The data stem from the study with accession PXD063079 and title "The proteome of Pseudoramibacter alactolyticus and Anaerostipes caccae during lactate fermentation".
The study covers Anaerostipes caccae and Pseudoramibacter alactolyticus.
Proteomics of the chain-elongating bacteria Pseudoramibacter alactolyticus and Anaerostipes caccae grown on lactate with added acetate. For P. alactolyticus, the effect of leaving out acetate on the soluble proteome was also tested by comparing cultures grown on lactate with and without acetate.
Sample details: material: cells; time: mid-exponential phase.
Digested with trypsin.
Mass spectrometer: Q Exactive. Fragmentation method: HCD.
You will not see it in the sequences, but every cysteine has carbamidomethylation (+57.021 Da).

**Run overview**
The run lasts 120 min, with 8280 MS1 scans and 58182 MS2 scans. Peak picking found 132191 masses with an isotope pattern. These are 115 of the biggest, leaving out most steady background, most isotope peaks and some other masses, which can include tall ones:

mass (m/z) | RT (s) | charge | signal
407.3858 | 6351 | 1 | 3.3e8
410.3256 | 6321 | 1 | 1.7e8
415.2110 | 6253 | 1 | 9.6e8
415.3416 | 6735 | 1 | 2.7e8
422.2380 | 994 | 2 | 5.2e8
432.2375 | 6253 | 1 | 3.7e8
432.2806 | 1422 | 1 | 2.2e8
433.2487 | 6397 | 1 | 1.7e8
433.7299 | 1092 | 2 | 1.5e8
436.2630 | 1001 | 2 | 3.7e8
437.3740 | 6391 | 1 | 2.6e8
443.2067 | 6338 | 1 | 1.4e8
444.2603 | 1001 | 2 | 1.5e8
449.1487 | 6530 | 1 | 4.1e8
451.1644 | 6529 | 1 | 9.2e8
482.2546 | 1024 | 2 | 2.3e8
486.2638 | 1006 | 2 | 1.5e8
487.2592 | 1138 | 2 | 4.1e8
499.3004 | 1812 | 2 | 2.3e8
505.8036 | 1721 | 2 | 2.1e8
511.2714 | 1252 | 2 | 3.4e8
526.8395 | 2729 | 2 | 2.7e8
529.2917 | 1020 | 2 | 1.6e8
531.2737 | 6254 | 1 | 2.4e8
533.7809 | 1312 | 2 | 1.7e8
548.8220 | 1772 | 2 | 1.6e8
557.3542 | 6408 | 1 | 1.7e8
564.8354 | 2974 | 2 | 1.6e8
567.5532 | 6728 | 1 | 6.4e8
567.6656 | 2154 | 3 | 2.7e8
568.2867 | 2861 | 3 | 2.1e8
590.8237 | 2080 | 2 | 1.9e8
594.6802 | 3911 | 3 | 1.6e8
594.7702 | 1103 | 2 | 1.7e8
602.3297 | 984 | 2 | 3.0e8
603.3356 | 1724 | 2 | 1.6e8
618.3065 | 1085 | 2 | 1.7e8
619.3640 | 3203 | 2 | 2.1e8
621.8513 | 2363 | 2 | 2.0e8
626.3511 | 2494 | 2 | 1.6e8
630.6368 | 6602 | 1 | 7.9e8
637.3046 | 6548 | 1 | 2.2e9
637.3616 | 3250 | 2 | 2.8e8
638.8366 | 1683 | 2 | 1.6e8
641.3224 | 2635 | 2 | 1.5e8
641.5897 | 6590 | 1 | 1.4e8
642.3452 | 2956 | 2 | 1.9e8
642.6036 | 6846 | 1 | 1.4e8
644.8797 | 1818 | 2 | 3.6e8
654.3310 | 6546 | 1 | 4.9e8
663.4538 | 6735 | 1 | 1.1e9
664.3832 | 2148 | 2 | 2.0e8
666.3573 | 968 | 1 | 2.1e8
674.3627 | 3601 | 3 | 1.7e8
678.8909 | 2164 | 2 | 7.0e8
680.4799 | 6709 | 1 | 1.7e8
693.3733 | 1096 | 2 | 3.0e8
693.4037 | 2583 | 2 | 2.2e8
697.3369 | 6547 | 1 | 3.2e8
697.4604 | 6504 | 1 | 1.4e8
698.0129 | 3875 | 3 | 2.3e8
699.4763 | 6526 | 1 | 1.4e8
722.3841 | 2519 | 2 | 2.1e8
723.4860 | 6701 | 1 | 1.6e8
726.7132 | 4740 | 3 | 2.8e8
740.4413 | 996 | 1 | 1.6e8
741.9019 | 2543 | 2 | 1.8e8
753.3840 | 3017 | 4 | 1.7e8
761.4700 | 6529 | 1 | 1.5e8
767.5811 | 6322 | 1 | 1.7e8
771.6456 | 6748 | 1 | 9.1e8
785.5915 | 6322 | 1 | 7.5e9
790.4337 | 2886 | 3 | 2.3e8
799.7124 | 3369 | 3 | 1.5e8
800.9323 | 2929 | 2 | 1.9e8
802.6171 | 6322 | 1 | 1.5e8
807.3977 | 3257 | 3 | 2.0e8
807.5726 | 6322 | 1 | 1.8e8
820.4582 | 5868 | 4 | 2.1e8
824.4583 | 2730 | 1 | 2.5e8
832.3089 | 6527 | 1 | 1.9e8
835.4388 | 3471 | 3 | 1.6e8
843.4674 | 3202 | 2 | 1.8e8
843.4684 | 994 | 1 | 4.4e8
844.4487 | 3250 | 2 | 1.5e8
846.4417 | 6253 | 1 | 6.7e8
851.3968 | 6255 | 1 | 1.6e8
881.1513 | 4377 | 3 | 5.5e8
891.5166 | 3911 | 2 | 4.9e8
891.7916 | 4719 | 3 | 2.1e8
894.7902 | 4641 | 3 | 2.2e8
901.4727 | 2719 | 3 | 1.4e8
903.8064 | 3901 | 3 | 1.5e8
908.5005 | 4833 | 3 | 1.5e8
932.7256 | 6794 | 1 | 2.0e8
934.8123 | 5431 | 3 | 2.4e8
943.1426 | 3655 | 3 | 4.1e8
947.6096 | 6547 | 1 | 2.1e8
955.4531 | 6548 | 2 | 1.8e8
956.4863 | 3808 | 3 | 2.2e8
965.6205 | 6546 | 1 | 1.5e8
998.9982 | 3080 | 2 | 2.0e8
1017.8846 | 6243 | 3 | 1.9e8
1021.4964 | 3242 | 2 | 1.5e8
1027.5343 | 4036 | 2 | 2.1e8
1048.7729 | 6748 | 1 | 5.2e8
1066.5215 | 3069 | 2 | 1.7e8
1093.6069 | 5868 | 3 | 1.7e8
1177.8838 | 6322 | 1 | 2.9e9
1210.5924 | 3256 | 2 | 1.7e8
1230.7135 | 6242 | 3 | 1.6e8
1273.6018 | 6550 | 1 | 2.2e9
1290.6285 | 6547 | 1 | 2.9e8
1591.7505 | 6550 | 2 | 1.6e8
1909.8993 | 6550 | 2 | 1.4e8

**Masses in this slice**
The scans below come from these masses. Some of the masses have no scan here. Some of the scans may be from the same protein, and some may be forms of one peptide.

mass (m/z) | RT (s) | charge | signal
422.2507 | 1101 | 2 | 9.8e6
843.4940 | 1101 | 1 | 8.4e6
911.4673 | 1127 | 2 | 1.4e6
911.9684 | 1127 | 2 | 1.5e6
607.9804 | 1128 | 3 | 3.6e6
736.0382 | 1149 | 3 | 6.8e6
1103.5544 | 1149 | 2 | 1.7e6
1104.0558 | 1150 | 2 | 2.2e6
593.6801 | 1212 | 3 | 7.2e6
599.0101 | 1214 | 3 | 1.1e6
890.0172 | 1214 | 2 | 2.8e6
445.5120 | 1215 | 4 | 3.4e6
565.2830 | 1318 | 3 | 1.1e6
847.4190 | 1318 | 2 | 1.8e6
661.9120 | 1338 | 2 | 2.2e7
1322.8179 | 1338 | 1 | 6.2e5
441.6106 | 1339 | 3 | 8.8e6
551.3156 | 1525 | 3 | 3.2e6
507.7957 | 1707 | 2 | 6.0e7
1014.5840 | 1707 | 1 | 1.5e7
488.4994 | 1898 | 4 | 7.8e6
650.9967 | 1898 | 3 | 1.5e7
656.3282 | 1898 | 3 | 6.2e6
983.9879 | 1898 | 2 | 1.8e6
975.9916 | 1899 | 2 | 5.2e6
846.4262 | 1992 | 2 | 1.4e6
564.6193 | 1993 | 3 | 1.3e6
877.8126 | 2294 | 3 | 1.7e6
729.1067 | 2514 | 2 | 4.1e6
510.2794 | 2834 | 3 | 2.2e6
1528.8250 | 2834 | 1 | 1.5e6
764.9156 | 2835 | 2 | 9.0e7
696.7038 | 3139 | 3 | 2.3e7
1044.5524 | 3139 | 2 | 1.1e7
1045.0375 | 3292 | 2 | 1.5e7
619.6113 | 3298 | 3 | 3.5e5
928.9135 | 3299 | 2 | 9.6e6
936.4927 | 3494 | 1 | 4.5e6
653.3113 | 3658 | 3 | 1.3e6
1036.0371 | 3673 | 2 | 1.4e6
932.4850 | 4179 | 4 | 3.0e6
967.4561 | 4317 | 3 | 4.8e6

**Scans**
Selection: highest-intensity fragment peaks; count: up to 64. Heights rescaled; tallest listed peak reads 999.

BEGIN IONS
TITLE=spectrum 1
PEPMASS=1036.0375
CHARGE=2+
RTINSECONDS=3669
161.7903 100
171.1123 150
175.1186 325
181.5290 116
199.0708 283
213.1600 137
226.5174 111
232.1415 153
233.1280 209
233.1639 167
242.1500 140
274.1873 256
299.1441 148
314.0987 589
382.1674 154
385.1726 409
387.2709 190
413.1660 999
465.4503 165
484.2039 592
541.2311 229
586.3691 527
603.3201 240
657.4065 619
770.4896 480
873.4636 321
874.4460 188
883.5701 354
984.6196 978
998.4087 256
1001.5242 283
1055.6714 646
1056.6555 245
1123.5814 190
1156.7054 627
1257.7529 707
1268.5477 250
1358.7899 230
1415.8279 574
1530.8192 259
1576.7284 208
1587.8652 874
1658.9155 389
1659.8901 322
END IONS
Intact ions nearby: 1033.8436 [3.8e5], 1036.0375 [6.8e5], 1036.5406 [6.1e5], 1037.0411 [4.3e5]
Annotated peaks:
175.12	y1 +R
274.19	y2 +V
387.27	y3 +I
586.37	y5 +QA
657.41	y6 +A
770.49	y7 +L
883.57	y8 +L
984.62	y9 +T
1055.67	y10 +A
1156.71	y11 +T
1257.75	y12 +T
1358.79	y13 +T
1415.83	y14 +G
1587.87	y16 +GD
1658.92	y17 +A
199.07	b2 +TN(-17.03)
314.10	b3 +D
413.17	b4 +V
484.20	b5 +A
541.23	b6 +G
998.41	b11-H2O
385.17	a4
171.11	internal VA
213.16	internal IV
Candidate: TN(-17.03)DVAGDGTTTATLLAQAIVR - 75%
Source protein: Chaperonin GroEL (groL, E6MF26), if the peptide is right

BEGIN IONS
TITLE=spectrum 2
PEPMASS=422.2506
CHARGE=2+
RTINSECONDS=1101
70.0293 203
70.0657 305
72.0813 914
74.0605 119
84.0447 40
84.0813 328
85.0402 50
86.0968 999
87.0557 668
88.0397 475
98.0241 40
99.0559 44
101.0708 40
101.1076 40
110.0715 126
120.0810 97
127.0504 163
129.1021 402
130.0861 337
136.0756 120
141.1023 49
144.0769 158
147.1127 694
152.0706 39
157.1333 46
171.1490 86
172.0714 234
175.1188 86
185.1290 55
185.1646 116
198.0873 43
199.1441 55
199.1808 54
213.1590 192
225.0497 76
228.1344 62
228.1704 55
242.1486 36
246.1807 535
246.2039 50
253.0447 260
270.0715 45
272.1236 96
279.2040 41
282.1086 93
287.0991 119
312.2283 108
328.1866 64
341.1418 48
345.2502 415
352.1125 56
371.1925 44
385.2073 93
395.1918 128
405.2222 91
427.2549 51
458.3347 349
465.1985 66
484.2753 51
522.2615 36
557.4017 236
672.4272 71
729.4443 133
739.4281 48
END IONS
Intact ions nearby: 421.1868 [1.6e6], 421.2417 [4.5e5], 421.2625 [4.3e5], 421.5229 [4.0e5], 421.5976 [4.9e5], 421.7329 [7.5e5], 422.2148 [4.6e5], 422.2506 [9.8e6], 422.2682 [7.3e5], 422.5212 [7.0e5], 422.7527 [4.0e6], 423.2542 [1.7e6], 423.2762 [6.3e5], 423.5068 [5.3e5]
Annotated peaks:
147.11	y1 +K
246.18	y2 +V
345.25	y3 +V
458.33	y4 +I
557.40	y5 +V
279.20	y5²⁺
672.43	y6 +D
729.44	y7 +G
172.07	b2 +NG
287.10	b3 +D
129.10	y1-H2O
130.09	y1-NH3
228.17	y2-H2O
270.07	b3-NH3
87.06	a1
144.08	a2
171.15	internal VV-CO
185.16	internal VI-CO
199.14	internal VV
213.16	internal VI
272.12	internal GDV
312.23	internal VIV
328.19	internal DVI
385.21	internal GDVI
427.25	internal DVIV
72.08	immonium V
84.08	immonium K-NH3
86.10	immonium L/I
88.04	immonium D
101.11	immonium K
Candidate: NGDVIVVK - 99%
Source protein: Phosphocarrier, HPr family (HMP0721_0030, E6MDE8)

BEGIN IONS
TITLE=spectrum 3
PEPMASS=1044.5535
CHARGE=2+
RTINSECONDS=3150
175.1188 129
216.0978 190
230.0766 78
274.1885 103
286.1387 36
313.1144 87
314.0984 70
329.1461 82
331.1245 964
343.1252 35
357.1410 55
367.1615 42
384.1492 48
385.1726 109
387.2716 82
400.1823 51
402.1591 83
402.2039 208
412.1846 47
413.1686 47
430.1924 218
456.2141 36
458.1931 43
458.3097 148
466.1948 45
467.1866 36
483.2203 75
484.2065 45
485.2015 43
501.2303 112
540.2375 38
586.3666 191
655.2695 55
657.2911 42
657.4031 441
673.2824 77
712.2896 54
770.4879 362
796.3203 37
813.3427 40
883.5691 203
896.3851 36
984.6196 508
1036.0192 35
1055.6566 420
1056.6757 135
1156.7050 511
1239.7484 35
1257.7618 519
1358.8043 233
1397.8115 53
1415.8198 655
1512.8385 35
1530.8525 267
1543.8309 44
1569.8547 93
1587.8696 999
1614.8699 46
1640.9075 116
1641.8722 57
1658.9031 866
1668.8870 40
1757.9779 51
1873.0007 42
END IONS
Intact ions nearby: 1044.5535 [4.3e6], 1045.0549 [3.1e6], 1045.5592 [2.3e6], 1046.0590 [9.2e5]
Annotated peaks:
175.12	y1 +R
274.19	y2 +V
387.27	y3 +I
458.31	y4 +A
586.37	y5 +Q
657.40	y6 +A
770.49	y7 +L
883.57	y8 +L
984.62	y9 +T
1055.66	y10 +A
1156.71	y11 +T
1257.76	y12 +T
1358.80	y13 +T
1415.82	y14 +G
1530.85	y15 +D
1587.87	y16 +G
1658.90	y17 +A
1757.98	y18 +V
1873.00	y19 +D
216.10	b2 +TN
331.12	b3 +D
430.19	b4 +V
501.23	b5 +A
673.28	b7 +GD
1239.75	y12-H2O
1397.81	y14-H2O
1512.84	y15-H2O
1569.85	y16-H2O
1640.91	y17-H2O
1641.87	y17-NH3
313.11	b3-H2O
314.10	b3-NH3
412.18	b4-H2O
413.17	b4-NH3
483.22	b5-H2O
484.21	b5-NH3
540.24	b6-H2O
655.27	b7-H2O
712.29	b8-H2O
813.34	b9-H2O
230.08	internal ND
286.14	internal DVA
329.15	internal NDV
400.18	internal NDVA
Candidate: TNDVAGDGTTTATLLAQAIVR - 99%
Source protein: Chaperonin GroEL (groL, E6MF26)

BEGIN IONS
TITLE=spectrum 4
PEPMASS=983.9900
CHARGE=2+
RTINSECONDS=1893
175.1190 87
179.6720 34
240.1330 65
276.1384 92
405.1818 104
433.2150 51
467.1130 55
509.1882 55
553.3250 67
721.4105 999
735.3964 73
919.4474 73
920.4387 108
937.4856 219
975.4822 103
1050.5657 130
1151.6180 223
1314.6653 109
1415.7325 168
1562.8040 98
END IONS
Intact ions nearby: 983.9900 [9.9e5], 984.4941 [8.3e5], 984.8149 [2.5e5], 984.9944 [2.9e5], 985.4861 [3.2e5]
Annotated peaks:
175.12	y1 +R
553.33	y5
721.41	y7 +PA
937.49	y9 +TD
1050.57	y10 +I
1151.62	y11 +T
1314.67	y12 +Y
1415.73	y13 +T
1562.80	y14 +F
276.14	b2 +M(+15.99)K
405.18	b3 +E
975.48	parent-NH3²⁺
Candidate: M(+15.99)KEFTYTITDPAGIHAR - 99%
Source protein: Phosphocarrier, HPr family (HMP0721_0030, E6MDE8)

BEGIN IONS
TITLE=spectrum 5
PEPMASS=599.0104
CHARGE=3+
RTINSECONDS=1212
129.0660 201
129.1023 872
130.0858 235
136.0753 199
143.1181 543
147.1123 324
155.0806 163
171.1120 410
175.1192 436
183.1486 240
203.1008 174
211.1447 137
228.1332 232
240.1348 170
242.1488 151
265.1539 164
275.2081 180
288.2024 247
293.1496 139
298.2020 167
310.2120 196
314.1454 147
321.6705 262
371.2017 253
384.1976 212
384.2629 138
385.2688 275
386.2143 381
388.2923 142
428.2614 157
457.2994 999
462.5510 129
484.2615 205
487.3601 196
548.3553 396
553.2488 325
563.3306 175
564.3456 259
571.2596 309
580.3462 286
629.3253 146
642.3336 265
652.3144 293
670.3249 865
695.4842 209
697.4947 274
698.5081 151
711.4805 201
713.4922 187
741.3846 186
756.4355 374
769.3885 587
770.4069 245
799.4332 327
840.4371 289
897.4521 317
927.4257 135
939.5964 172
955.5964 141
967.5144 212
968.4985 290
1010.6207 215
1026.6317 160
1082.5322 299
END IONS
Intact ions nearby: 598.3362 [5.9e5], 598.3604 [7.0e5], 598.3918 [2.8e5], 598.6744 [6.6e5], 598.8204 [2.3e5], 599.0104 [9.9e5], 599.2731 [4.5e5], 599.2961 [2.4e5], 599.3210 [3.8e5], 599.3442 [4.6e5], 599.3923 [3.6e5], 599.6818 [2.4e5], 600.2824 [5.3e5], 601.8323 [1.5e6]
Annotated peaks:
147.11	y1 +K
275.21	y2 +K
388.29	y3 +L
487.36	y4 +V
713.49	y6 +P(+15.99)I
955.60	y9 +GAN
1026.63	y10 +A
571.26	b5
670.32	b6 +V
769.39	b7 +V
840.44	b8 +A
897.45	b9 +G
968.50	b10 +A
1082.53	b11 +N
129.10	y1-H2O
130.09	y1-NH3
553.25	b5-H2O
652.31	b6-H2O
642.33	a6
228.13	internal VAG
314.15	internal AGAN
484.26	internal NRNV
Candidate: EGNRNVVAGANP(+15.99)IVLKK - 75%
Source protein: Chaperonin GroEL (groL, E6MF26), if the peptide is right

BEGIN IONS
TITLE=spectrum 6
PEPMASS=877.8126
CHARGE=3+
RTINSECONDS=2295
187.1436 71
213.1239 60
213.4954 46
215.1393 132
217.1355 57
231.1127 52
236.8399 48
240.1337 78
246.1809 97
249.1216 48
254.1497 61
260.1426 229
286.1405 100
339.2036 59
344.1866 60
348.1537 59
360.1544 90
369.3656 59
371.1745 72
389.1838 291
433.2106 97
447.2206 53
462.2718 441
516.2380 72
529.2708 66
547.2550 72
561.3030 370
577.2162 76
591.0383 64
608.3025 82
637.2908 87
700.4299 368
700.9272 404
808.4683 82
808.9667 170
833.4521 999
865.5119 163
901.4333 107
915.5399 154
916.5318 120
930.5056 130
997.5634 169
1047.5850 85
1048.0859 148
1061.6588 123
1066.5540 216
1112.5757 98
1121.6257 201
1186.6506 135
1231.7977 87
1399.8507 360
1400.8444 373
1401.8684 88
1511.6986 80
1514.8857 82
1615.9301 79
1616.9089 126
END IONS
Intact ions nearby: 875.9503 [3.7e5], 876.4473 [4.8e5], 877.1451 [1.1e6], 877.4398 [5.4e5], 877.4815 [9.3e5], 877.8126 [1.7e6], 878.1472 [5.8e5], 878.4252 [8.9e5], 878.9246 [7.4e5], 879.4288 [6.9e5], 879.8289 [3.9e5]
Annotated peaks:
246.18	y2 +VK
1061.66	y10
1399.85	y14
700.43	y14²⁺
1514.89	y15 +D
1615.93	y16 +T
808.47	y16²⁺
915.54	y18²⁺ +TI
1047.59	y20²⁺ +TY
260.14	b2 +MK
389.18	b3 +E
371.17	b3-H2O
339.20	internal PAGI
700.93	y14²⁺ iso1
808.97	y16²⁺ iso1
1048.09	y20²⁺ iso1
1400.84	y14 iso1
Candidate: MKEFTYTITDPAGIHARPAGILVK as its M+2 isotope - 90%
Source protein: Phosphocarrier, HPr family (HMP0721_0030, E6MDE8)

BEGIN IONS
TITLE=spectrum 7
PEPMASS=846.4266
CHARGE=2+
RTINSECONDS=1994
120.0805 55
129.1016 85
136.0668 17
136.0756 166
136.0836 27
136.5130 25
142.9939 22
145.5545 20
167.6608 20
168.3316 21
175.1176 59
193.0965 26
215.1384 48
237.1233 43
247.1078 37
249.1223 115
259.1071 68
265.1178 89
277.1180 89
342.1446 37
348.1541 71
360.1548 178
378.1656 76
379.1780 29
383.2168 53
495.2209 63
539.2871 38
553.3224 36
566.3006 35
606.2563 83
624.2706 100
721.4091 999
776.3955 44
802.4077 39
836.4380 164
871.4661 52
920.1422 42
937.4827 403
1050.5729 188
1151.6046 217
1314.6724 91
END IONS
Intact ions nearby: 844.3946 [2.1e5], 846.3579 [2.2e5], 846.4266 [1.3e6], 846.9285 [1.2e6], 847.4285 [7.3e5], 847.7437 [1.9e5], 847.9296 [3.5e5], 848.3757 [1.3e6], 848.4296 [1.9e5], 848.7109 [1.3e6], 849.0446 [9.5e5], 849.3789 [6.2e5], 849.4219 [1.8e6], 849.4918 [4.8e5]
Relative to scan 4, this peptide measures about 275.13 Da lighter. The peaks in common include scan 4's y1, y5, y7, y9, y10, y11 and y12.
Annotated peaks:
175.12	y1 +R
383.22	y3 +HA
553.32	y5 +GI
721.41	y7 +PA
836.44	y8 +D
937.48	y9 +T
1050.57	y10 +I
1151.60	y11 +T
1314.67	y12 +Y
277.12	b2 +EF
378.17	b3 +T
259.11	b2-H2O
360.15	b3-H2O
624.27	b5-H2O
249.12	a2
215.14	internal TI
237.12	internal TY-CO
247.11	internal TY-H2O
265.12	internal TY
120.08	immonium F
136.08	immonium Y
Candidate: EFTYTITDPAGIHAR - 99%
Source protein: Phosphocarrier, HPr family (HMP0721_0030, E6MDE8)

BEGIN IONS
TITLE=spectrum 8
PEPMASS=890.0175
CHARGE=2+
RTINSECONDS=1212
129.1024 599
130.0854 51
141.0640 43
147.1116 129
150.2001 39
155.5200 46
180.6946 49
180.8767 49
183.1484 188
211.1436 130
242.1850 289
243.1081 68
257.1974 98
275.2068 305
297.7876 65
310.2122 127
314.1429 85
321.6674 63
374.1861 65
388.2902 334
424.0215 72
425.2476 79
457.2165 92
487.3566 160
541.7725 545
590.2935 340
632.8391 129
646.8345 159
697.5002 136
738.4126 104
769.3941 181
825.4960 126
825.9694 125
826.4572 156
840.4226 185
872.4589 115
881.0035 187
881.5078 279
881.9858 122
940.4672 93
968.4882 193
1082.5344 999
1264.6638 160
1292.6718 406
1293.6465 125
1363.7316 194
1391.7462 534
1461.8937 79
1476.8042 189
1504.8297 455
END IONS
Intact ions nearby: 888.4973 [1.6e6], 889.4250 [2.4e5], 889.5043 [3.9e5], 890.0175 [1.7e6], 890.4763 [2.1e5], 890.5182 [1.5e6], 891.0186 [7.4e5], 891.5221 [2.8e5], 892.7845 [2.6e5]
Annotated peaks:
147.11	y1 +K
275.21	y2 +K
388.29	y3 +L
487.36	y4 +V
697.50	y6 +PI
825.50	y16²⁺
457.22	b4
769.39	b7 +NVV
840.42	b8 +A
968.49	b10 +GA
1082.53	b11 +N
541.77	b11²⁺
590.29	b12²⁺ +P
1292.67	b13 +I
646.83	b13²⁺
1391.75	b14 +V
1504.83	b15 +L
129.10	y1-H2O
130.09	y1-NH3
257.20	y2-H2O
1461.89	y14-NH3
881.00	parent-H2O²⁺
881.51	parent-NH3²⁺
183.15	internal PI-CO
211.14	internal PI
242.19	internal LK
243.11	internal GAN
310.21	internal PIV
314.14	internal AGAN
Candidate: EGNRNVVAGANPIVLKK - 99%
Source protein: Chaperonin GroEL (groL, E6MF26)

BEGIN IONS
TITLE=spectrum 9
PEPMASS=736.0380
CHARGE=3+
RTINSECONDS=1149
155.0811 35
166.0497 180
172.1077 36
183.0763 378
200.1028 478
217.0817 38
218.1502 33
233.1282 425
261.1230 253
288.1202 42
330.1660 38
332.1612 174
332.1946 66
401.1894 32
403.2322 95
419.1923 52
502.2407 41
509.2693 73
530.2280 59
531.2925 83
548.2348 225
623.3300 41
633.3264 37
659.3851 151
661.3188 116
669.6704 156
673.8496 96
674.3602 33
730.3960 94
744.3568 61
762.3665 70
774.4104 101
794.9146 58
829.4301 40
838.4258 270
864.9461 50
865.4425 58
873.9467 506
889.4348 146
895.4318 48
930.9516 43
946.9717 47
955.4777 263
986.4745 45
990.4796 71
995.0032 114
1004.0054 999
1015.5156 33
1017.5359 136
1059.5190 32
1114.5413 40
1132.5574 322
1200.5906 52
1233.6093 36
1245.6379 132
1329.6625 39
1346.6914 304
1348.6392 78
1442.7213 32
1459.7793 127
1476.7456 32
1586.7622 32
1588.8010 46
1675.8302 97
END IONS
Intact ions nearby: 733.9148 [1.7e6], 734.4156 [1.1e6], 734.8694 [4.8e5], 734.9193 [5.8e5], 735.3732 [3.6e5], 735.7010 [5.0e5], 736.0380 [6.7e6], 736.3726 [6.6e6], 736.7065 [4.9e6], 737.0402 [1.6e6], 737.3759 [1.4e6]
Annotated peaks:
218.15	y2 +AK
332.19	y3 +N
403.23	y4 +A
531.29	y5 +Q
659.39	y6 +K
774.41	y7 +D
889.43	y8 +D
1017.54	y9 +K
509.27	y9²⁺
1132.56	y10 +D
1245.64	y11 +I
623.33	y11²⁺
1346.69	y12 +T
673.85	y12²⁺
1459.78	y13 +I
730.40	y13²⁺
1588.80	y14 +E
794.91	y14²⁺
873.95	y16²⁺ +AS
955.48	y17²⁺ +Y
1004.01	y18²⁺ +P
669.67	y18³⁺
200.10	b2 +AQ
1675.83	b15
838.43	b15²⁺
1114.54	y10-H2O
1329.66	y12-NH3
829.43	y15-H2O²⁺
864.95	y16-H2O²⁺
865.44	y16-NH3²⁺
946.97	y17-NH3²⁺
995.00	y18-H2O²⁺
1059.52	y19-NH3²⁺
183.08	b2-NH3
986.47	b18-NH3²⁺
172.11	a2
217.08	internal SE
233.13	internal PY-CO
261.12	internal PY
288.12	internal ASE
330.17	internal SEI
332.16	internal PYA
419.19	internal PYAS
548.23	internal PYASE
661.32	internal PYASEI
Candidate: AQPYASEITIDKDDKQANAK - 99%
Source protein: Phosphocarrier, HPr family (HMP0721_0030, E6MDE8)

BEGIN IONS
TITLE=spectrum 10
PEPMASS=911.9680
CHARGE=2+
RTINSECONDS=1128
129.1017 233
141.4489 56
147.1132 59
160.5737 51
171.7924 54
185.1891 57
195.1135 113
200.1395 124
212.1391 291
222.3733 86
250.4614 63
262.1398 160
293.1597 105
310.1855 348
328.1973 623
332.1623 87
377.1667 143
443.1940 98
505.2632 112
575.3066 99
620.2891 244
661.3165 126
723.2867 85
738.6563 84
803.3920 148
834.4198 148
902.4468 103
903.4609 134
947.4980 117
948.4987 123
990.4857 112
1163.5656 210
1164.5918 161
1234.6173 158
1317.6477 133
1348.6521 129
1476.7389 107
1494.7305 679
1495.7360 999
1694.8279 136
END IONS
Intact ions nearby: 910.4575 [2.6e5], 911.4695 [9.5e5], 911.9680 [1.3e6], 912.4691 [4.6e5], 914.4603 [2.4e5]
Annotated peaks:
147.11	y1 +K
262.14	y2 +D
377.17	y3 +D
505.26	y4 +K
620.29	y5 +D
834.42	y7 +TI
947.50	y8 +I
1234.62	y11 +ASE
1494.73	y13 +PY
200.14	b2 +KA
328.20	b3 +Q
129.10	y1-H2O
803.39	y14-NH3²⁺
310.19	b3-H2O
332.16	internal PYA
661.32	internal PYASEI
948.50	y8 iso1
1495.74	y13 iso1
Candidate: KAQPYASEITIDKDDK as its M+1 isotope - 99%
Source protein: Phosphocarrier, HPr family (HMP0721_0030, E6MDE8)

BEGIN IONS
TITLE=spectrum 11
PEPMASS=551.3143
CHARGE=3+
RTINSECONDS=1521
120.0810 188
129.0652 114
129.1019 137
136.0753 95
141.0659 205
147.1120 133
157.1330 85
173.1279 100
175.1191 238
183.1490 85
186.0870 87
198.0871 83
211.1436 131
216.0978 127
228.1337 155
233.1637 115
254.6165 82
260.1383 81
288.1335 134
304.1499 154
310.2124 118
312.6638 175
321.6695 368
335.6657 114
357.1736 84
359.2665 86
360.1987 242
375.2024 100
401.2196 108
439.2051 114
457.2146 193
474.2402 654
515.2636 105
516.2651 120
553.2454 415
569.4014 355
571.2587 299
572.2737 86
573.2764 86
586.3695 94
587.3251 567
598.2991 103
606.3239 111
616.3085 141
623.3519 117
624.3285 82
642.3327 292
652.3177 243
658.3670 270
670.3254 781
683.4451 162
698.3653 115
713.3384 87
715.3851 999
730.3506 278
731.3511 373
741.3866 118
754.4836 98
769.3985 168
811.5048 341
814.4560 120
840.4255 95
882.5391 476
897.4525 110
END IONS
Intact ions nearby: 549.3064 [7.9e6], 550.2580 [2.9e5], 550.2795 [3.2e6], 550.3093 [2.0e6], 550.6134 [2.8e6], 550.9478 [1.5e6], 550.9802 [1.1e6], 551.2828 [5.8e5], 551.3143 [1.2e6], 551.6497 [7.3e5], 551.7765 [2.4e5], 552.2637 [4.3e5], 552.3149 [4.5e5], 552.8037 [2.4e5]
Annotated peaks:
147.11	y1 +K
359.27	y3 +VL
569.40	y5 +PI
683.45	y6 +N
754.48	y7 +A
811.50	y8 +G
882.54	y9 +A
457.21	b4
571.26	b5 +N
670.33	b6 +V
335.67	b6²⁺
769.40	b7 +V
840.43	b8 +A
897.45	b9 +G
129.10	y1-H2O
439.21	b4-H2O
553.25	b5-H2O
652.32	b6-H2O
642.33	a6
228.13	internal VAG
310.21	internal PIV
Candidate: EGNRNVVAGANPIVLK as its M+1 isotope - 99%
Source protein: Chaperonin GroEL (groL, E6MF26)

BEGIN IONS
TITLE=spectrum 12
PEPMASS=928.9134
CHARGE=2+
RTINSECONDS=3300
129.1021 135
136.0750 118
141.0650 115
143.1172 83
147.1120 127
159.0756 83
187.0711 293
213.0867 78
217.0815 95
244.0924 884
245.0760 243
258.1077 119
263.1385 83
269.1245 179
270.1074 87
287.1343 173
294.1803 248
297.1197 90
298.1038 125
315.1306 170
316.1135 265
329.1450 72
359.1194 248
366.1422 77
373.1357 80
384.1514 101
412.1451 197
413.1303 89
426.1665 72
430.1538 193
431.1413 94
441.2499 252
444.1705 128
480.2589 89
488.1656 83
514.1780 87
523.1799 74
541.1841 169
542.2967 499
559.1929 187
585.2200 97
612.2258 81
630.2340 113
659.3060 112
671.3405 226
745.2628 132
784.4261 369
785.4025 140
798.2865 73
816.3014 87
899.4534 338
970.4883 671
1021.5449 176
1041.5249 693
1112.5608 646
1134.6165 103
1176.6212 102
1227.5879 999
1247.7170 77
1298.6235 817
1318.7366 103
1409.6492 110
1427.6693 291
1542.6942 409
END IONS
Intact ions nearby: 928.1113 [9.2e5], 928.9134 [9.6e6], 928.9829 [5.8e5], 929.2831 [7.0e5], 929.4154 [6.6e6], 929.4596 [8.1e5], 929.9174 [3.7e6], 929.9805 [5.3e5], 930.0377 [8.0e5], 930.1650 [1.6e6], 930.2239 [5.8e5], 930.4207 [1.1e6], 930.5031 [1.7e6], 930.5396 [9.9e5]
Annotated peaks:
147.11	y1 +K
294.18	y2 +F
441.25	y3 +F
542.30	y4 +T
671.34	y5 +E
784.43	y6 +L
899.45	y7 +D
970.49	y8 +A
1041.52	y9 +A
1112.56	y10 +A
1227.59	y11 +D
1298.62	y12 +A
1427.67	y13 +E
1542.69	y14 +D
187.07	b2 +AD
244.09	b3 +G
315.13	b4 +A
430.15	b5 +D
559.19	b6 +E
630.23	b7 +A
745.26	b8 +D
816.30	b9 +A
129.10	y1-H2O
1409.65	y13-H2O
297.12	b4-H2O
412.15	b5-H2O
541.18	b6-H2O
612.23	b7-H2O
798.29	b9-H2O
159.08	a2
287.13	a4
217.08	internal DE-CO
245.08	internal DE
258.11	internal ADA
298.10	internal ADE-H2O
316.11	internal ADE
329.15	internal ADAA
359.12	internal DGAD
373.14	internal GADE
431.14	internal DEAD
Candidate: ADGADEADAAADLETFFK - 99%
Source protein: Phosphocarrier, HPr family (HMP0721_0030, E6MDE8)

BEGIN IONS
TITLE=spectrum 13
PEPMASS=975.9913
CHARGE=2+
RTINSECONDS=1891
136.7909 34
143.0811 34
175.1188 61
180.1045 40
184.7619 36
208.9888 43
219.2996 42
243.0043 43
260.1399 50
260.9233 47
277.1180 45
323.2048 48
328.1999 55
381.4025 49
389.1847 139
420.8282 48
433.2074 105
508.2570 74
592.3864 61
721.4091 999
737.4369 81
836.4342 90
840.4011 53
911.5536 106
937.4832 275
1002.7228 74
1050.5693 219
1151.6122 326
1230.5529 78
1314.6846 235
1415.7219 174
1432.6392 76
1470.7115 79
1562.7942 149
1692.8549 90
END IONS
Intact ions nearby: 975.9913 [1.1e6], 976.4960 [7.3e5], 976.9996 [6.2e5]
Compared with scan 4, this peptide measures about 16.00 Da lighter. The peaks in common include scan 4's y1, y7, y9, y10, y11, y12, y13 and y14. Shifted by that mass: that scan's b2 to 260.14, b3 to 389.18.
Annotated peaks:
175.12	y1 +R
721.41	y7
836.43	y8 +D
937.48	y9 +T
1050.57	y10 +I
1151.61	y11 +T
1314.68	y12 +Y
1415.72	y13 +T
1562.79	y14 +F
260.14	b2 +MK
389.18	b3 +E
277.12	internal EF
Candidate: MKEFTYTITDPAGIHAR - 99%
Source protein: Phosphocarrier, HPr family (HMP0721_0030, E6MDE8)

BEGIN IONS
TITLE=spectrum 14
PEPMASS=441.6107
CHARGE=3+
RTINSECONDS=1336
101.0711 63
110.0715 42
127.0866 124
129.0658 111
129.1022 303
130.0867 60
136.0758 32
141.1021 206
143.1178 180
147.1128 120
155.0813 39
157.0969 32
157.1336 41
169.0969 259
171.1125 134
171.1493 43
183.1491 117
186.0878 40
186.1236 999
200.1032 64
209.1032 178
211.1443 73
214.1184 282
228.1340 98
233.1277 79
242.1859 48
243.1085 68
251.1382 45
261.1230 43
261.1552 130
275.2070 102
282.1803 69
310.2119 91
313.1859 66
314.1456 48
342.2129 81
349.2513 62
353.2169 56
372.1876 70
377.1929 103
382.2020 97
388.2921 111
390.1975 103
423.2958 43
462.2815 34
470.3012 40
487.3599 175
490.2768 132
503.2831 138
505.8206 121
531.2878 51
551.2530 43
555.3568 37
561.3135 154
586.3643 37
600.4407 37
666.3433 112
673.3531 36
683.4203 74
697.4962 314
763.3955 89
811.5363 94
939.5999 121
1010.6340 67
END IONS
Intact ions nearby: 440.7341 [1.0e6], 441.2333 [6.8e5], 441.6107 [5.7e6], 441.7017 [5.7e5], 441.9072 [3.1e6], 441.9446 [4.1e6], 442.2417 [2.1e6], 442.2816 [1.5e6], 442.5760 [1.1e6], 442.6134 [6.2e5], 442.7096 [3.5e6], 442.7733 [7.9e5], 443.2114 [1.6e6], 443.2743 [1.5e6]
Relative to scan 8, this peptide measures about 456.21 Da lighter. The peaks in common include scan 8's y1, y2, y3, y4 and y6. Shifted by that mass: scan 8's b7 to 313.19 (b3 here).
Annotated peaks:
147.11	y1 +K
275.21	y2 +K
388.29	y3 +L
487.36	y4 +V
600.44	y5 +I
697.50	y6 +P
349.25	y6²⁺
811.54	y7 +N
939.60	y9 +GA
470.30	y9²⁺
1010.63	y10 +A
505.82	y10²⁺
555.36	y11²⁺ +V
214.12	b2 +NV
313.19	b3 +V
129.10	y1-H2O
130.09	y1-NH3
186.12	a2
200.10	internal AGA
228.13	internal VAG
243.11	internal GAN
310.21	internal PIV
314.15	internal AGAN
423.30	internal PIVL
Candidate: NVVAGANPIVLKK - 99%
Source protein: Chaperonin GroEL (groL, E6MF26)

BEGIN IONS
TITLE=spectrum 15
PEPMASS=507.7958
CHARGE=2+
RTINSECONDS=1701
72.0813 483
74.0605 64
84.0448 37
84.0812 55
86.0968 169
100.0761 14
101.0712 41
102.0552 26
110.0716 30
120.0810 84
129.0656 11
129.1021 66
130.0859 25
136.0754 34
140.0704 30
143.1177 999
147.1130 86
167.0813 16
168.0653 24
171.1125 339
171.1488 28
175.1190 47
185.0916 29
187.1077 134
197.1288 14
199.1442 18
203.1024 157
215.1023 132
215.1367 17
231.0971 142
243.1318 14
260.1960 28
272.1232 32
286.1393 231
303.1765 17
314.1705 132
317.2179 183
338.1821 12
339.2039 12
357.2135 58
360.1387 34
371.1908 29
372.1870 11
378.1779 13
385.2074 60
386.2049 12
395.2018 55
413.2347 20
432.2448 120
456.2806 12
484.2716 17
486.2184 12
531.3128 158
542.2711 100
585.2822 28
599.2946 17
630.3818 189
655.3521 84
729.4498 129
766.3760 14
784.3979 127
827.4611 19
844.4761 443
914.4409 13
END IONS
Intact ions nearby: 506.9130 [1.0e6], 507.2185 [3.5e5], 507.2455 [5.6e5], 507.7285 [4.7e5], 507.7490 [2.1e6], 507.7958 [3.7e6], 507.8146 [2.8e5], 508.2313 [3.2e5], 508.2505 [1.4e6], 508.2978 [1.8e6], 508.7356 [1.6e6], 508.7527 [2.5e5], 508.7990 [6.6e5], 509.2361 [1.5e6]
Annotated peaks:
147.11	y1 +K
260.20	y2 +L
317.22	y3 +G
432.24	y4 +D
531.31	y5 +V
630.38	y6 +V
729.45	y7 +V
844.48	y8 +D
171.11	b2 +AV
286.14	b3 +D
385.21	b4 +V
484.27	b5 +V
129.10	y1-H2O
130.09	y1-NH3
143.12	a2
357.21	a4
456.28	a5
171.15	internal VV-CO
187.11	internal VD-CO
199.14	internal VV
215.10	internal VD
272.12	internal VDG
314.17	internal VDV
371.19	internal VVDG
72.08	immonium V
84.08	immonium K-NH3
86.10	immonium L/I
Candidate: AVDVVVDGLK - 99%
Source protein: Chaperonin GroEL (groL, E6MF26)

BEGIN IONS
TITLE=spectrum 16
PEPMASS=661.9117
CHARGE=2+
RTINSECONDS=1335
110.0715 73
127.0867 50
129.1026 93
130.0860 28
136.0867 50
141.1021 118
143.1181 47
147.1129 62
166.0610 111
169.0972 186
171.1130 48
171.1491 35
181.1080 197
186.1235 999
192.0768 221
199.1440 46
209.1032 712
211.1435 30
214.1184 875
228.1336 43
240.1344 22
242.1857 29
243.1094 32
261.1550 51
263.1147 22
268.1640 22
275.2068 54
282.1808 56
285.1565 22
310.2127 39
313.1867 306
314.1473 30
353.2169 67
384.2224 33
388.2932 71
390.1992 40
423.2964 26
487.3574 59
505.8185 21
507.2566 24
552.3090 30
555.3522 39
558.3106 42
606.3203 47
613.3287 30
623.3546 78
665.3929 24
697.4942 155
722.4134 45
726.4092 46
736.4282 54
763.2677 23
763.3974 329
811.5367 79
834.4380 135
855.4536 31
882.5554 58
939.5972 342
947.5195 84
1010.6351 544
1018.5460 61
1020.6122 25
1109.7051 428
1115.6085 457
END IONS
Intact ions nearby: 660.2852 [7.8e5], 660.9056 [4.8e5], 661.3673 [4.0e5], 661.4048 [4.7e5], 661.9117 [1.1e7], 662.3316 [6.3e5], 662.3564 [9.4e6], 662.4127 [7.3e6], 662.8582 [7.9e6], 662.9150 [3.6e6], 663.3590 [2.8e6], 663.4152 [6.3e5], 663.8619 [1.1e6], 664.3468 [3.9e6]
The same neutral mass as scan 14, at another charge and at about the same time. Shared peaks include scan 14's y3, y4, y6, y7, y9, y10, y10²⁺ and y11²⁺.
Annotated peaks:
147.11	y1 +K
275.21	y2 +K
388.29	y3 +L
487.36	y4 +V
697.49	y6 +PI
811.54	y7 +N
939.60	y9 +GA
1010.64	y10 +A
505.82	y10²⁺
1109.71	y11 +V
555.35	y11²⁺
214.12	b2 +NV
313.19	b3 +V
384.22	b4 +A
129.10	y1-H2O
130.09	y1-NH3
186.12	a2
143.12	internal VA-CO
171.11	internal VA
171.15	internal VV-CO
199.14	internal VV
211.14	internal PI
228.13	internal VAG
242.19	internal LK
243.11	internal GAN
310.21	internal PIV
314.15	internal AGAN
423.30	internal PIVL
Candidate: NVVAGANPIVLKK - 99%
Source protein: Chaperonin GroEL (groL, E6MF26)

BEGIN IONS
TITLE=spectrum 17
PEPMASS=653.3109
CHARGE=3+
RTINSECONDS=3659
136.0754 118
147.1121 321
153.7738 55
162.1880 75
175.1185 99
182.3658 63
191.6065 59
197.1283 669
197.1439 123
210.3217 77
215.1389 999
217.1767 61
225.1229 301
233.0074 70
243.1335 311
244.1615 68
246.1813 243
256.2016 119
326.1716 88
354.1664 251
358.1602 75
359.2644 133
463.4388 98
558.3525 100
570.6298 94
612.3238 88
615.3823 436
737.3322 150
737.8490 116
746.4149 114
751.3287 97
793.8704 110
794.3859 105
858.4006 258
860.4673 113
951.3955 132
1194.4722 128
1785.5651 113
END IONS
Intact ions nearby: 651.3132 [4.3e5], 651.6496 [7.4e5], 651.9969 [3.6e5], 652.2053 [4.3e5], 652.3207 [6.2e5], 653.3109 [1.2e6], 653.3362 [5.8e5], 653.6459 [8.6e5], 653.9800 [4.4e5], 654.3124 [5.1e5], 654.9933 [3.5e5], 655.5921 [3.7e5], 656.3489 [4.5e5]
Annotated peaks:
147.11	y1 +K
246.18	y2 +V
359.26	y3 +I
244.16	y4²⁺ +Q
558.35	y5 +A
615.38	y6 +G
746.41	y7 +M
860.47	y8 +N
737.33	y13²⁺
793.87	y14²⁺ +L
858.40	y15²⁺ +E
243.13	b2 +EI
225.12	b2-H2O
354.17	b3-H2O
951.40	b8-H2O
1194.47	b10-H2O
215.14	a2
Candidate: EIELEDAFENMGAQIVK, carrying a sodium ion in place of a proton (+21.982 Da) at an undetermined site - 45%; EIELEDAFENMGAQLVK + a sodium ion in place of a proton (+21.982 Da) (site open) - 45%
Source protein: Chaperonin GroEL (groL, E6MF26)

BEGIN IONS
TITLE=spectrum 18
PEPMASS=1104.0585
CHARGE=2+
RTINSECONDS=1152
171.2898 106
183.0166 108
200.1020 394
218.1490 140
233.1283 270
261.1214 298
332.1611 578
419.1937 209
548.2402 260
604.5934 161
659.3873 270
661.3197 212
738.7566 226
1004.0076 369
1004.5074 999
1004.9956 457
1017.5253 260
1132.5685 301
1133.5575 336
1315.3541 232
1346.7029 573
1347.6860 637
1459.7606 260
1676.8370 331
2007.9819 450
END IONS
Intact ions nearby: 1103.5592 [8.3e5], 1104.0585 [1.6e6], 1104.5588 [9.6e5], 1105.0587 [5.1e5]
Annotated peaks:
218.15	y2 +AK
659.39	y6
1017.53	y9 +KDD
1132.57	y10 +D
1346.70	y12 +TI
1459.76	y13 +I
1004.01	y18²⁺
200.10	b2 +AQ
332.16	internal PYA
419.19	internal PYAS
661.32	internal PYASEI
1004.51	y18²⁺ iso1
Candidate: AQPYASEITIDKDDKQANAK as its M+1 isotope - 90%
Source protein: Phosphocarrier, HPr family (HMP0721_0030, E6MDE8)

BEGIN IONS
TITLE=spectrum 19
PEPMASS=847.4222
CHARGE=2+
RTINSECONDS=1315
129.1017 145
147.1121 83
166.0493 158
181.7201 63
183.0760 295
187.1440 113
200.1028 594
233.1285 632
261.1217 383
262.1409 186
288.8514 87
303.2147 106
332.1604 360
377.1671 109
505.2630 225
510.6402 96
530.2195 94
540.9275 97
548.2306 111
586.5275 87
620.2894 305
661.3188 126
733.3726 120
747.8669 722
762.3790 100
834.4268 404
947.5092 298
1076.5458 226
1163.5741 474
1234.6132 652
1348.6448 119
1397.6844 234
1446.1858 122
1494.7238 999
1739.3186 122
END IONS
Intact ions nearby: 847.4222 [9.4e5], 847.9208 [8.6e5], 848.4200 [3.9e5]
Compared with scan 9, this peptide measures about 512.26 Da lighter. Shared peaks include scan 9's b2. Shifted by that mass: that scan's y7 to 262.14 (y2 here), y8 to 377.17 (y3 here), y9 to 505.26 (y4 here), y10 to 620.29 (y5 here), y11 to 733.37 (y6 here).
Annotated peaks:
147.11	y1 +K
262.14	y2 +D
377.17	y3 +D
505.26	y4 +K
620.29	y5 +D
733.37	y6 +I
834.43	y7 +T
947.51	y8 +I
1076.55	y9 +E
1163.57	y10 +S
1234.61	y11 +A
1397.68	y12 +Y
1494.72	y13 +P
747.87	y13²⁺
200.10	b2 +AQ
129.10	y1-H2O
183.08	b2-NH3
233.13	internal PY-CO
261.12	internal PY
332.16	internal PYA
661.32	internal PYASEI
Candidate: AQPYASEITIDKDDK - 99%
Source protein: Phosphocarrier, HPr family (HMP0721_0030, E6MDE8)

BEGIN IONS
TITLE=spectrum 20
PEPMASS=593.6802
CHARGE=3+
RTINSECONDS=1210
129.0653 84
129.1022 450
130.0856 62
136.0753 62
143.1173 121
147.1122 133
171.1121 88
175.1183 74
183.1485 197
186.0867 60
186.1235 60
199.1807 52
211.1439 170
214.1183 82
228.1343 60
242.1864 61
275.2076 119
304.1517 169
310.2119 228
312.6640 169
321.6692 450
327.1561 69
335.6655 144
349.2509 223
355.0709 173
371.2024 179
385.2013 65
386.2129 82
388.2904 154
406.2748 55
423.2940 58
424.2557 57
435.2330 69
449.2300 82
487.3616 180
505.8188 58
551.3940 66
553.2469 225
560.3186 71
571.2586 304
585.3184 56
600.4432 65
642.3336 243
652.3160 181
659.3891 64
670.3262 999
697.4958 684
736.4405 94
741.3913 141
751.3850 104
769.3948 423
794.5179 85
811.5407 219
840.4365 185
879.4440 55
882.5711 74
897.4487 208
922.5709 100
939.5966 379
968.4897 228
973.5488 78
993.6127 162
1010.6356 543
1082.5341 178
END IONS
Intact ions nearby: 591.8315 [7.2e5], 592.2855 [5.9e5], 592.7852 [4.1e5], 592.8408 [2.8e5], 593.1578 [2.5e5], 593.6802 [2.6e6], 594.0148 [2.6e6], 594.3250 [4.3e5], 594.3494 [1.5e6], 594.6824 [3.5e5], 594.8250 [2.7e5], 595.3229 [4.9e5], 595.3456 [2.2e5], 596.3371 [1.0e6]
The same neutral mass as scan 8, at another charge and at about the same time. Recurring here: scan 8's b8, b10, b11, y1, y2, y3, y4 and y6.
Annotated peaks:
147.11	y1 +K
275.21	y2 +K
388.29	y3 +L
487.36	y4 +V
600.44	y5 +I
697.50	y6 +P
349.25	y6²⁺
811.54	y7 +N
406.27	y7²⁺
882.57	y8 +A
939.60	y9 +G
1010.64	y10 +A
505.82	y10²⁺
571.26	b5
670.33	b6 +V
335.67	b6²⁺
769.39	b7 +V
385.20	b7²⁺
840.44	b8 +A
897.45	b9 +G
449.23	b9²⁺
968.49	b10 +A
1082.53	b11 +N
129.10	y1-H2O
130.09	y1-NH3
794.52	y7-NH3
922.57	y9-NH3
993.61	y10-NH3
553.25	b5-H2O
652.32	b6-H2O
327.16	b6-NH3²⁺
751.39	b7-H2O
879.44	b9-H2O
642.33	a6
129.07	internal AG
143.12	internal VA-CO
171.11	internal VA
183.15	internal PI-CO
186.09	internal AN
186.12	internal NV-CO
211.14	internal PI
214.12	internal NV
228.13	internal VAG
242.19	internal LK
310.21	internal PIV
423.29	internal PIVL
424.26	internal NPIV
551.39	internal PIVLK
Candidate: EGNRNVVAGANPIVLKK - 99%
Source protein: Chaperonin GroEL (groL, E6MF26)

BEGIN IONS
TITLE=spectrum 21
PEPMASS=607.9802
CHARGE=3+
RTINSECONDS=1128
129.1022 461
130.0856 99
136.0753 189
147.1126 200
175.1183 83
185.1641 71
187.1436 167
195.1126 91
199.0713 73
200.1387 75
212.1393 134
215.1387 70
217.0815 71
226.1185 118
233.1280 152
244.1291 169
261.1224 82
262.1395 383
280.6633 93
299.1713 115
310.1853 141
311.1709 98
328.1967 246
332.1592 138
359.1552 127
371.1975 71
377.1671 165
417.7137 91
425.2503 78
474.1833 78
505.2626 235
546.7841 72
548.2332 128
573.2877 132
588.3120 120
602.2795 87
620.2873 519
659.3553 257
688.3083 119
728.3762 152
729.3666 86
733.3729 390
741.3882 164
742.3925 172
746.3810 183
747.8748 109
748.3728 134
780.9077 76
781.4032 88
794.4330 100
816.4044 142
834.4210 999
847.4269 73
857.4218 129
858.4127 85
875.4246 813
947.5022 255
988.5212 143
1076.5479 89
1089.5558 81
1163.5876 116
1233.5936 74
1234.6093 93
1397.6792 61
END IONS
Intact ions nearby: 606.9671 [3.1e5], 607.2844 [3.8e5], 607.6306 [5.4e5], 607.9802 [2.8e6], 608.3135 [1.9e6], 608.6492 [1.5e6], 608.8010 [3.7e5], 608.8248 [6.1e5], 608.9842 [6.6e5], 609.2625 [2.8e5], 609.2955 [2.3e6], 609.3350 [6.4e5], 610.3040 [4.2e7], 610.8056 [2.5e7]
Against scan 19, this peptide measures about 128.09 Da heavier. Shared peaks include that scan's y6, y7, y8, y9, y10, y11, y12 and y13²⁺. Shifted by that mass: scan 19's b2 to 328.20 (b3 here).
Annotated peaks:
147.11	y1 +K
262.14	y2 +D
377.17	y3 +D
505.26	y4 +K
620.29	y5 +D
733.37	y6 +I
834.42	y7 +T
417.71	y7²⁺
947.50	y8 +I
1076.55	y9 +E
1163.59	y10 +S
1234.61	y11 +A
1397.68	y12 +Y
747.87	y13²⁺ +P
847.43	y15²⁺ +AQ
200.14	b2 +KA
328.20	b3 +Q
425.25	b4 +P
588.31	b5 +Y
659.36	b6 +A
746.38	b7 +S
875.42	b8 +E
988.52	b9 +I
1089.56	b10 +T
780.91	b14²⁺
129.10	y1-H2O
130.09	y1-NH3
244.13	y2-H2O
359.16	y3-H2O
602.28	y5-H2O
816.40	y7-H2O
573.29	y10-H2O²⁺
310.19	b3-H2O
311.17	b3-NH3
728.38	b7-H2O
729.37	b7-NH3
857.42	b8-H2O
187.14	internal IT-CO
199.07	internal SE-H2O
215.14	internal IT
217.08	internal SE
226.12	internal QP
233.13	internal PY-CO
261.12	internal PY
332.16	internal PYA
474.18	internal DKDD
548.23	internal PYASE
136.08	immonium Y
748.37	y13²⁺ iso1
781.40	b14²⁺ iso1
Candidate: KAQPYASEITIDKDDK - 99%
Source protein: Phosphocarrier, HPr family (HMP0721_0030, E6MDE8)

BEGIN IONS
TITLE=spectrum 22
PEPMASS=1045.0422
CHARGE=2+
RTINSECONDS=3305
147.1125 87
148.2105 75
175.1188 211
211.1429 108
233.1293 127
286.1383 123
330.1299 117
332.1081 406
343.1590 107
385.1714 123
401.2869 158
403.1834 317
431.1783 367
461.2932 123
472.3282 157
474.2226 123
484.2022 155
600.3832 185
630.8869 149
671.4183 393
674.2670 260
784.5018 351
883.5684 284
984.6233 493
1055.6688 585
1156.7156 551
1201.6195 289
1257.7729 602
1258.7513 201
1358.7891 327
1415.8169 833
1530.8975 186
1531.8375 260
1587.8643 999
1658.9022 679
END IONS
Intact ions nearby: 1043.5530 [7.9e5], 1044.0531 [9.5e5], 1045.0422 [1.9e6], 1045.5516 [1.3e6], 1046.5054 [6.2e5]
Compared with scan 3, the neutral mass is about 0.98 Da heavier. Shared peaks include that scan's y9, y10, y11, y12, y13, y14, y16 and y17. Shifted by that mass: that scan's b3 to 332.11, b4 to 431.18, b7 to 674.27.
Annotated peaks:
175.12	y1 +R
883.57	y8
984.62	y9 +T
1055.67	y10 +A
1156.72	y11 +T
1257.77	y12 +T
1358.79	y13 +T
1415.82	y14 +G
1587.86	y16 +GD
1658.90	y17 +A
332.11	b3 +TN(+0.98)D
431.18	b4 +V
674.27	b7 +AGD
484.20	b5-H2O
403.18	a4
286.14	internal DVA
330.13	internal N(+0.98)DV
343.16	internal DVAG
Candidate: TN(+0.98)DVAGDGTTTATLLAQAIVR - 95%
Source protein: Chaperonin GroEL (groL, E6MF26)

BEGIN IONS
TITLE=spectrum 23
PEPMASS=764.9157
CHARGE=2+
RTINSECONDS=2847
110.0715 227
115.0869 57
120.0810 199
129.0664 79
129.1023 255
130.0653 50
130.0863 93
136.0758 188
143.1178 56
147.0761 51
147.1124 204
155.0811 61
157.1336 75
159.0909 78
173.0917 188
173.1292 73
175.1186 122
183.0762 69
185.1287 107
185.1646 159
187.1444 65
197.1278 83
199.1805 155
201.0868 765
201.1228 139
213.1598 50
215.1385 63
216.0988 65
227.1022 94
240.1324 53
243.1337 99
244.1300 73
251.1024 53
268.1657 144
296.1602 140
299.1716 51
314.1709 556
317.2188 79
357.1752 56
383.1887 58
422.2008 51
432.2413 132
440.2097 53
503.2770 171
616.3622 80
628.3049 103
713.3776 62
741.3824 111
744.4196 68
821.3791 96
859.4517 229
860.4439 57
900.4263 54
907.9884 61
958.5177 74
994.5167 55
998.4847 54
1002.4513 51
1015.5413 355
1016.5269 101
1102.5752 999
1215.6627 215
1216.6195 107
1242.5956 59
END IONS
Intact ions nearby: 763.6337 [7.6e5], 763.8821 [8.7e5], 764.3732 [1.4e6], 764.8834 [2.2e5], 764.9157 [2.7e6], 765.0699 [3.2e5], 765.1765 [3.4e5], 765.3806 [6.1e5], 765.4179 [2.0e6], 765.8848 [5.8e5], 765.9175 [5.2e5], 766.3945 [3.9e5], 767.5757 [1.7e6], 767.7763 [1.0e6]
Annotated peaks:
147.11	y1 +K
317.22	y3 +AV
432.24	y4 +D
503.28	y5 +A
616.36	y6 +L
744.42	y7 +Q
859.45	y8 +D
958.52	y9 +V
1015.54	y10 +G
1102.58	y11 +S
1215.66	y12 +I
201.09	b2 +EA
314.17	b3 +L
129.10	y1-H2O
130.09	y1-NH3
183.08	b2-H2O
296.16	b3-H2O
173.09	a2
157.13	internal AL-CO
173.13	internal IS-CO
185.13	internal AL
201.12	internal IS
244.13	internal SGV
357.18	internal DQL
Candidate: EALISGVDQLADAVK - 99%
Source protein: Chaperonin GroEL (groL, E6MF26)

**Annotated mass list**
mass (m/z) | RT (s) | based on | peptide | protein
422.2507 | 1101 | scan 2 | NGDVIVVK | Phosphocarrier, HPr family (E6MDE8)
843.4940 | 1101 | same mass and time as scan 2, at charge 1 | NGDVIVVK | Phosphocarrier, HPr family (E6MDE8)
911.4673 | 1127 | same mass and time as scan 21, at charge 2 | KAQPYASEITIDKDDK | Phosphocarrier, HPr family (E6MDE8)
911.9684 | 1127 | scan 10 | KAQPYASEITIDKDDK as its M+1 isotope | Phosphocarrier, HPr family (E6MDE8)
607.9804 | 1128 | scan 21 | KAQPYASEITIDKDDK | Phosphocarrier, HPr family (E6MDE8)
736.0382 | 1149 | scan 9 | AQPYASEITIDKDDKQANAK | Phosphocarrier, HPr family (E6MDE8)
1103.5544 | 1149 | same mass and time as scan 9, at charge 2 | AQPYASEITIDKDDKQANAK | Phosphocarrier, HPr family (E6MDE8)
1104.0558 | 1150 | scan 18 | AQPYASEITIDKDDKQANAK as its M+1 isotope | Phosphocarrier, HPr family (E6MDE8)
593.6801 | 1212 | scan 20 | EGNRNVVAGANPIVLKK | groL
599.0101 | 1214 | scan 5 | EGNRNVVAGANP(+15.99)IVLKK (uncertain) | groL, if the peptide is right
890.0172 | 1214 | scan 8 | EGNRNVVAGANPIVLKK | groL
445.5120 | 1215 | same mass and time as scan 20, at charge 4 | EGNRNVVAGANPIVLKK | groL
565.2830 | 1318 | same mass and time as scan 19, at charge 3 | AQPYASEITIDKDDK | Phosphocarrier, HPr family (E6MDE8)
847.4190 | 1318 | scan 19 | AQPYASEITIDKDDK | Phosphocarrier, HPr family (E6MDE8)
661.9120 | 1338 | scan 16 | NVVAGANPIVLKK | groL
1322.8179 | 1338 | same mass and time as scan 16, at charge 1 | NVVAGANPIVLKK | groL
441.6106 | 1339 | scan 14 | NVVAGANPIVLKK | groL
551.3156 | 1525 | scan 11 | EGNRNVVAGANPIVLK as its M+1 isotope | groL
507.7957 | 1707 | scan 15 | AVDVVVDGLK | groL
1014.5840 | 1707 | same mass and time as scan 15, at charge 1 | AVDVVVDGLK | groL
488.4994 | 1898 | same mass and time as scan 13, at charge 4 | MKEFTYTITDPAGIHAR | Phosphocarrier, HPr family (E6MDE8)
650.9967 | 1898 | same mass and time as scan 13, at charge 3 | MKEFTYTITDPAGIHAR | Phosphocarrier, HPr family (E6MDE8)
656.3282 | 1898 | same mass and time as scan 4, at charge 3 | M(+15.99)KEFTYTITDPAGIHAR | Phosphocarrier, HPr family (E6MDE8)
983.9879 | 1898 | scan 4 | M(+15.99)KEFTYTITDPAGIHAR | Phosphocarrier, HPr family (E6MDE8)
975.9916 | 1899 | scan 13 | MKEFTYTITDPAGIHAR | Phosphocarrier, HPr family (E6MDE8)
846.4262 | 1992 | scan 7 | EFTYTITDPAGIHAR | Phosphocarrier, HPr family (E6MDE8)
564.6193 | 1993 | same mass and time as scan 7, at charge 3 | EFTYTITDPAGIHAR | Phosphocarrier, HPr family (E6MDE8)
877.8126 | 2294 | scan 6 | MKEFTYTITDPAGIHARPAGILVK as its M+2 isotope | Phosphocarrier, HPr family (E6MDE8)
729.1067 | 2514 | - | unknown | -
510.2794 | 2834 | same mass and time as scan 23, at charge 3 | EALISGVDQLADAVK | groL
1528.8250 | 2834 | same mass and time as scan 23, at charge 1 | EALISGVDQLADAVK | groL
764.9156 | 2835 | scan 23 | EALISGVDQLADAVK | groL
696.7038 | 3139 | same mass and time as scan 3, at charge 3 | TNDVAGDGTTTATLLAQAIVR | groL
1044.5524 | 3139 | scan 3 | TNDVAGDGTTTATLLAQAIVR | groL
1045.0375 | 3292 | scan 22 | TN(+0.98)DVAGDGTTTATLLAQAIVR | groL
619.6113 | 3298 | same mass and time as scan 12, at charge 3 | ADGADEADAAADLETFFK | Phosphocarrier, HPr family (E6MDE8)
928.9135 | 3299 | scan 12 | ADGADEADAAADLETFFK | Phosphocarrier, HPr family (E6MDE8)
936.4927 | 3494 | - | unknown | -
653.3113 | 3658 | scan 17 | EIELEDAFENMGAQIVK with a sodium ion in place of a proton (+21.982 Da); the site is not settled (I or L uncertain) | groL
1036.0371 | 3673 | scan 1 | TN(-17.03)DVAGDGTTTATLLAQAIVR (uncertain) | groL, if the peptide is right
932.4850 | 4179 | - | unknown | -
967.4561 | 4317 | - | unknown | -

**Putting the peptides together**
- Scans 2, 4, 6, 7, 9, 10, 12, 13, 18, 19 and 21: 8 peptides of Phosphocarrier, HPr family (HMP0721_0030, E6MDE8). These scans cover residues 1-45 and 57-82 of its 85 residues.
- Scans 3, 8, 11, 14, 15, 16, 17, 20, 22 and 23: 7 peptides of Chaperonin GroEL (groL, E6MF26). These scans cover residues 13-27, 58-74, 80-117 and 122-131 of its 542 residues. Scans 1 and 5 may belong here too.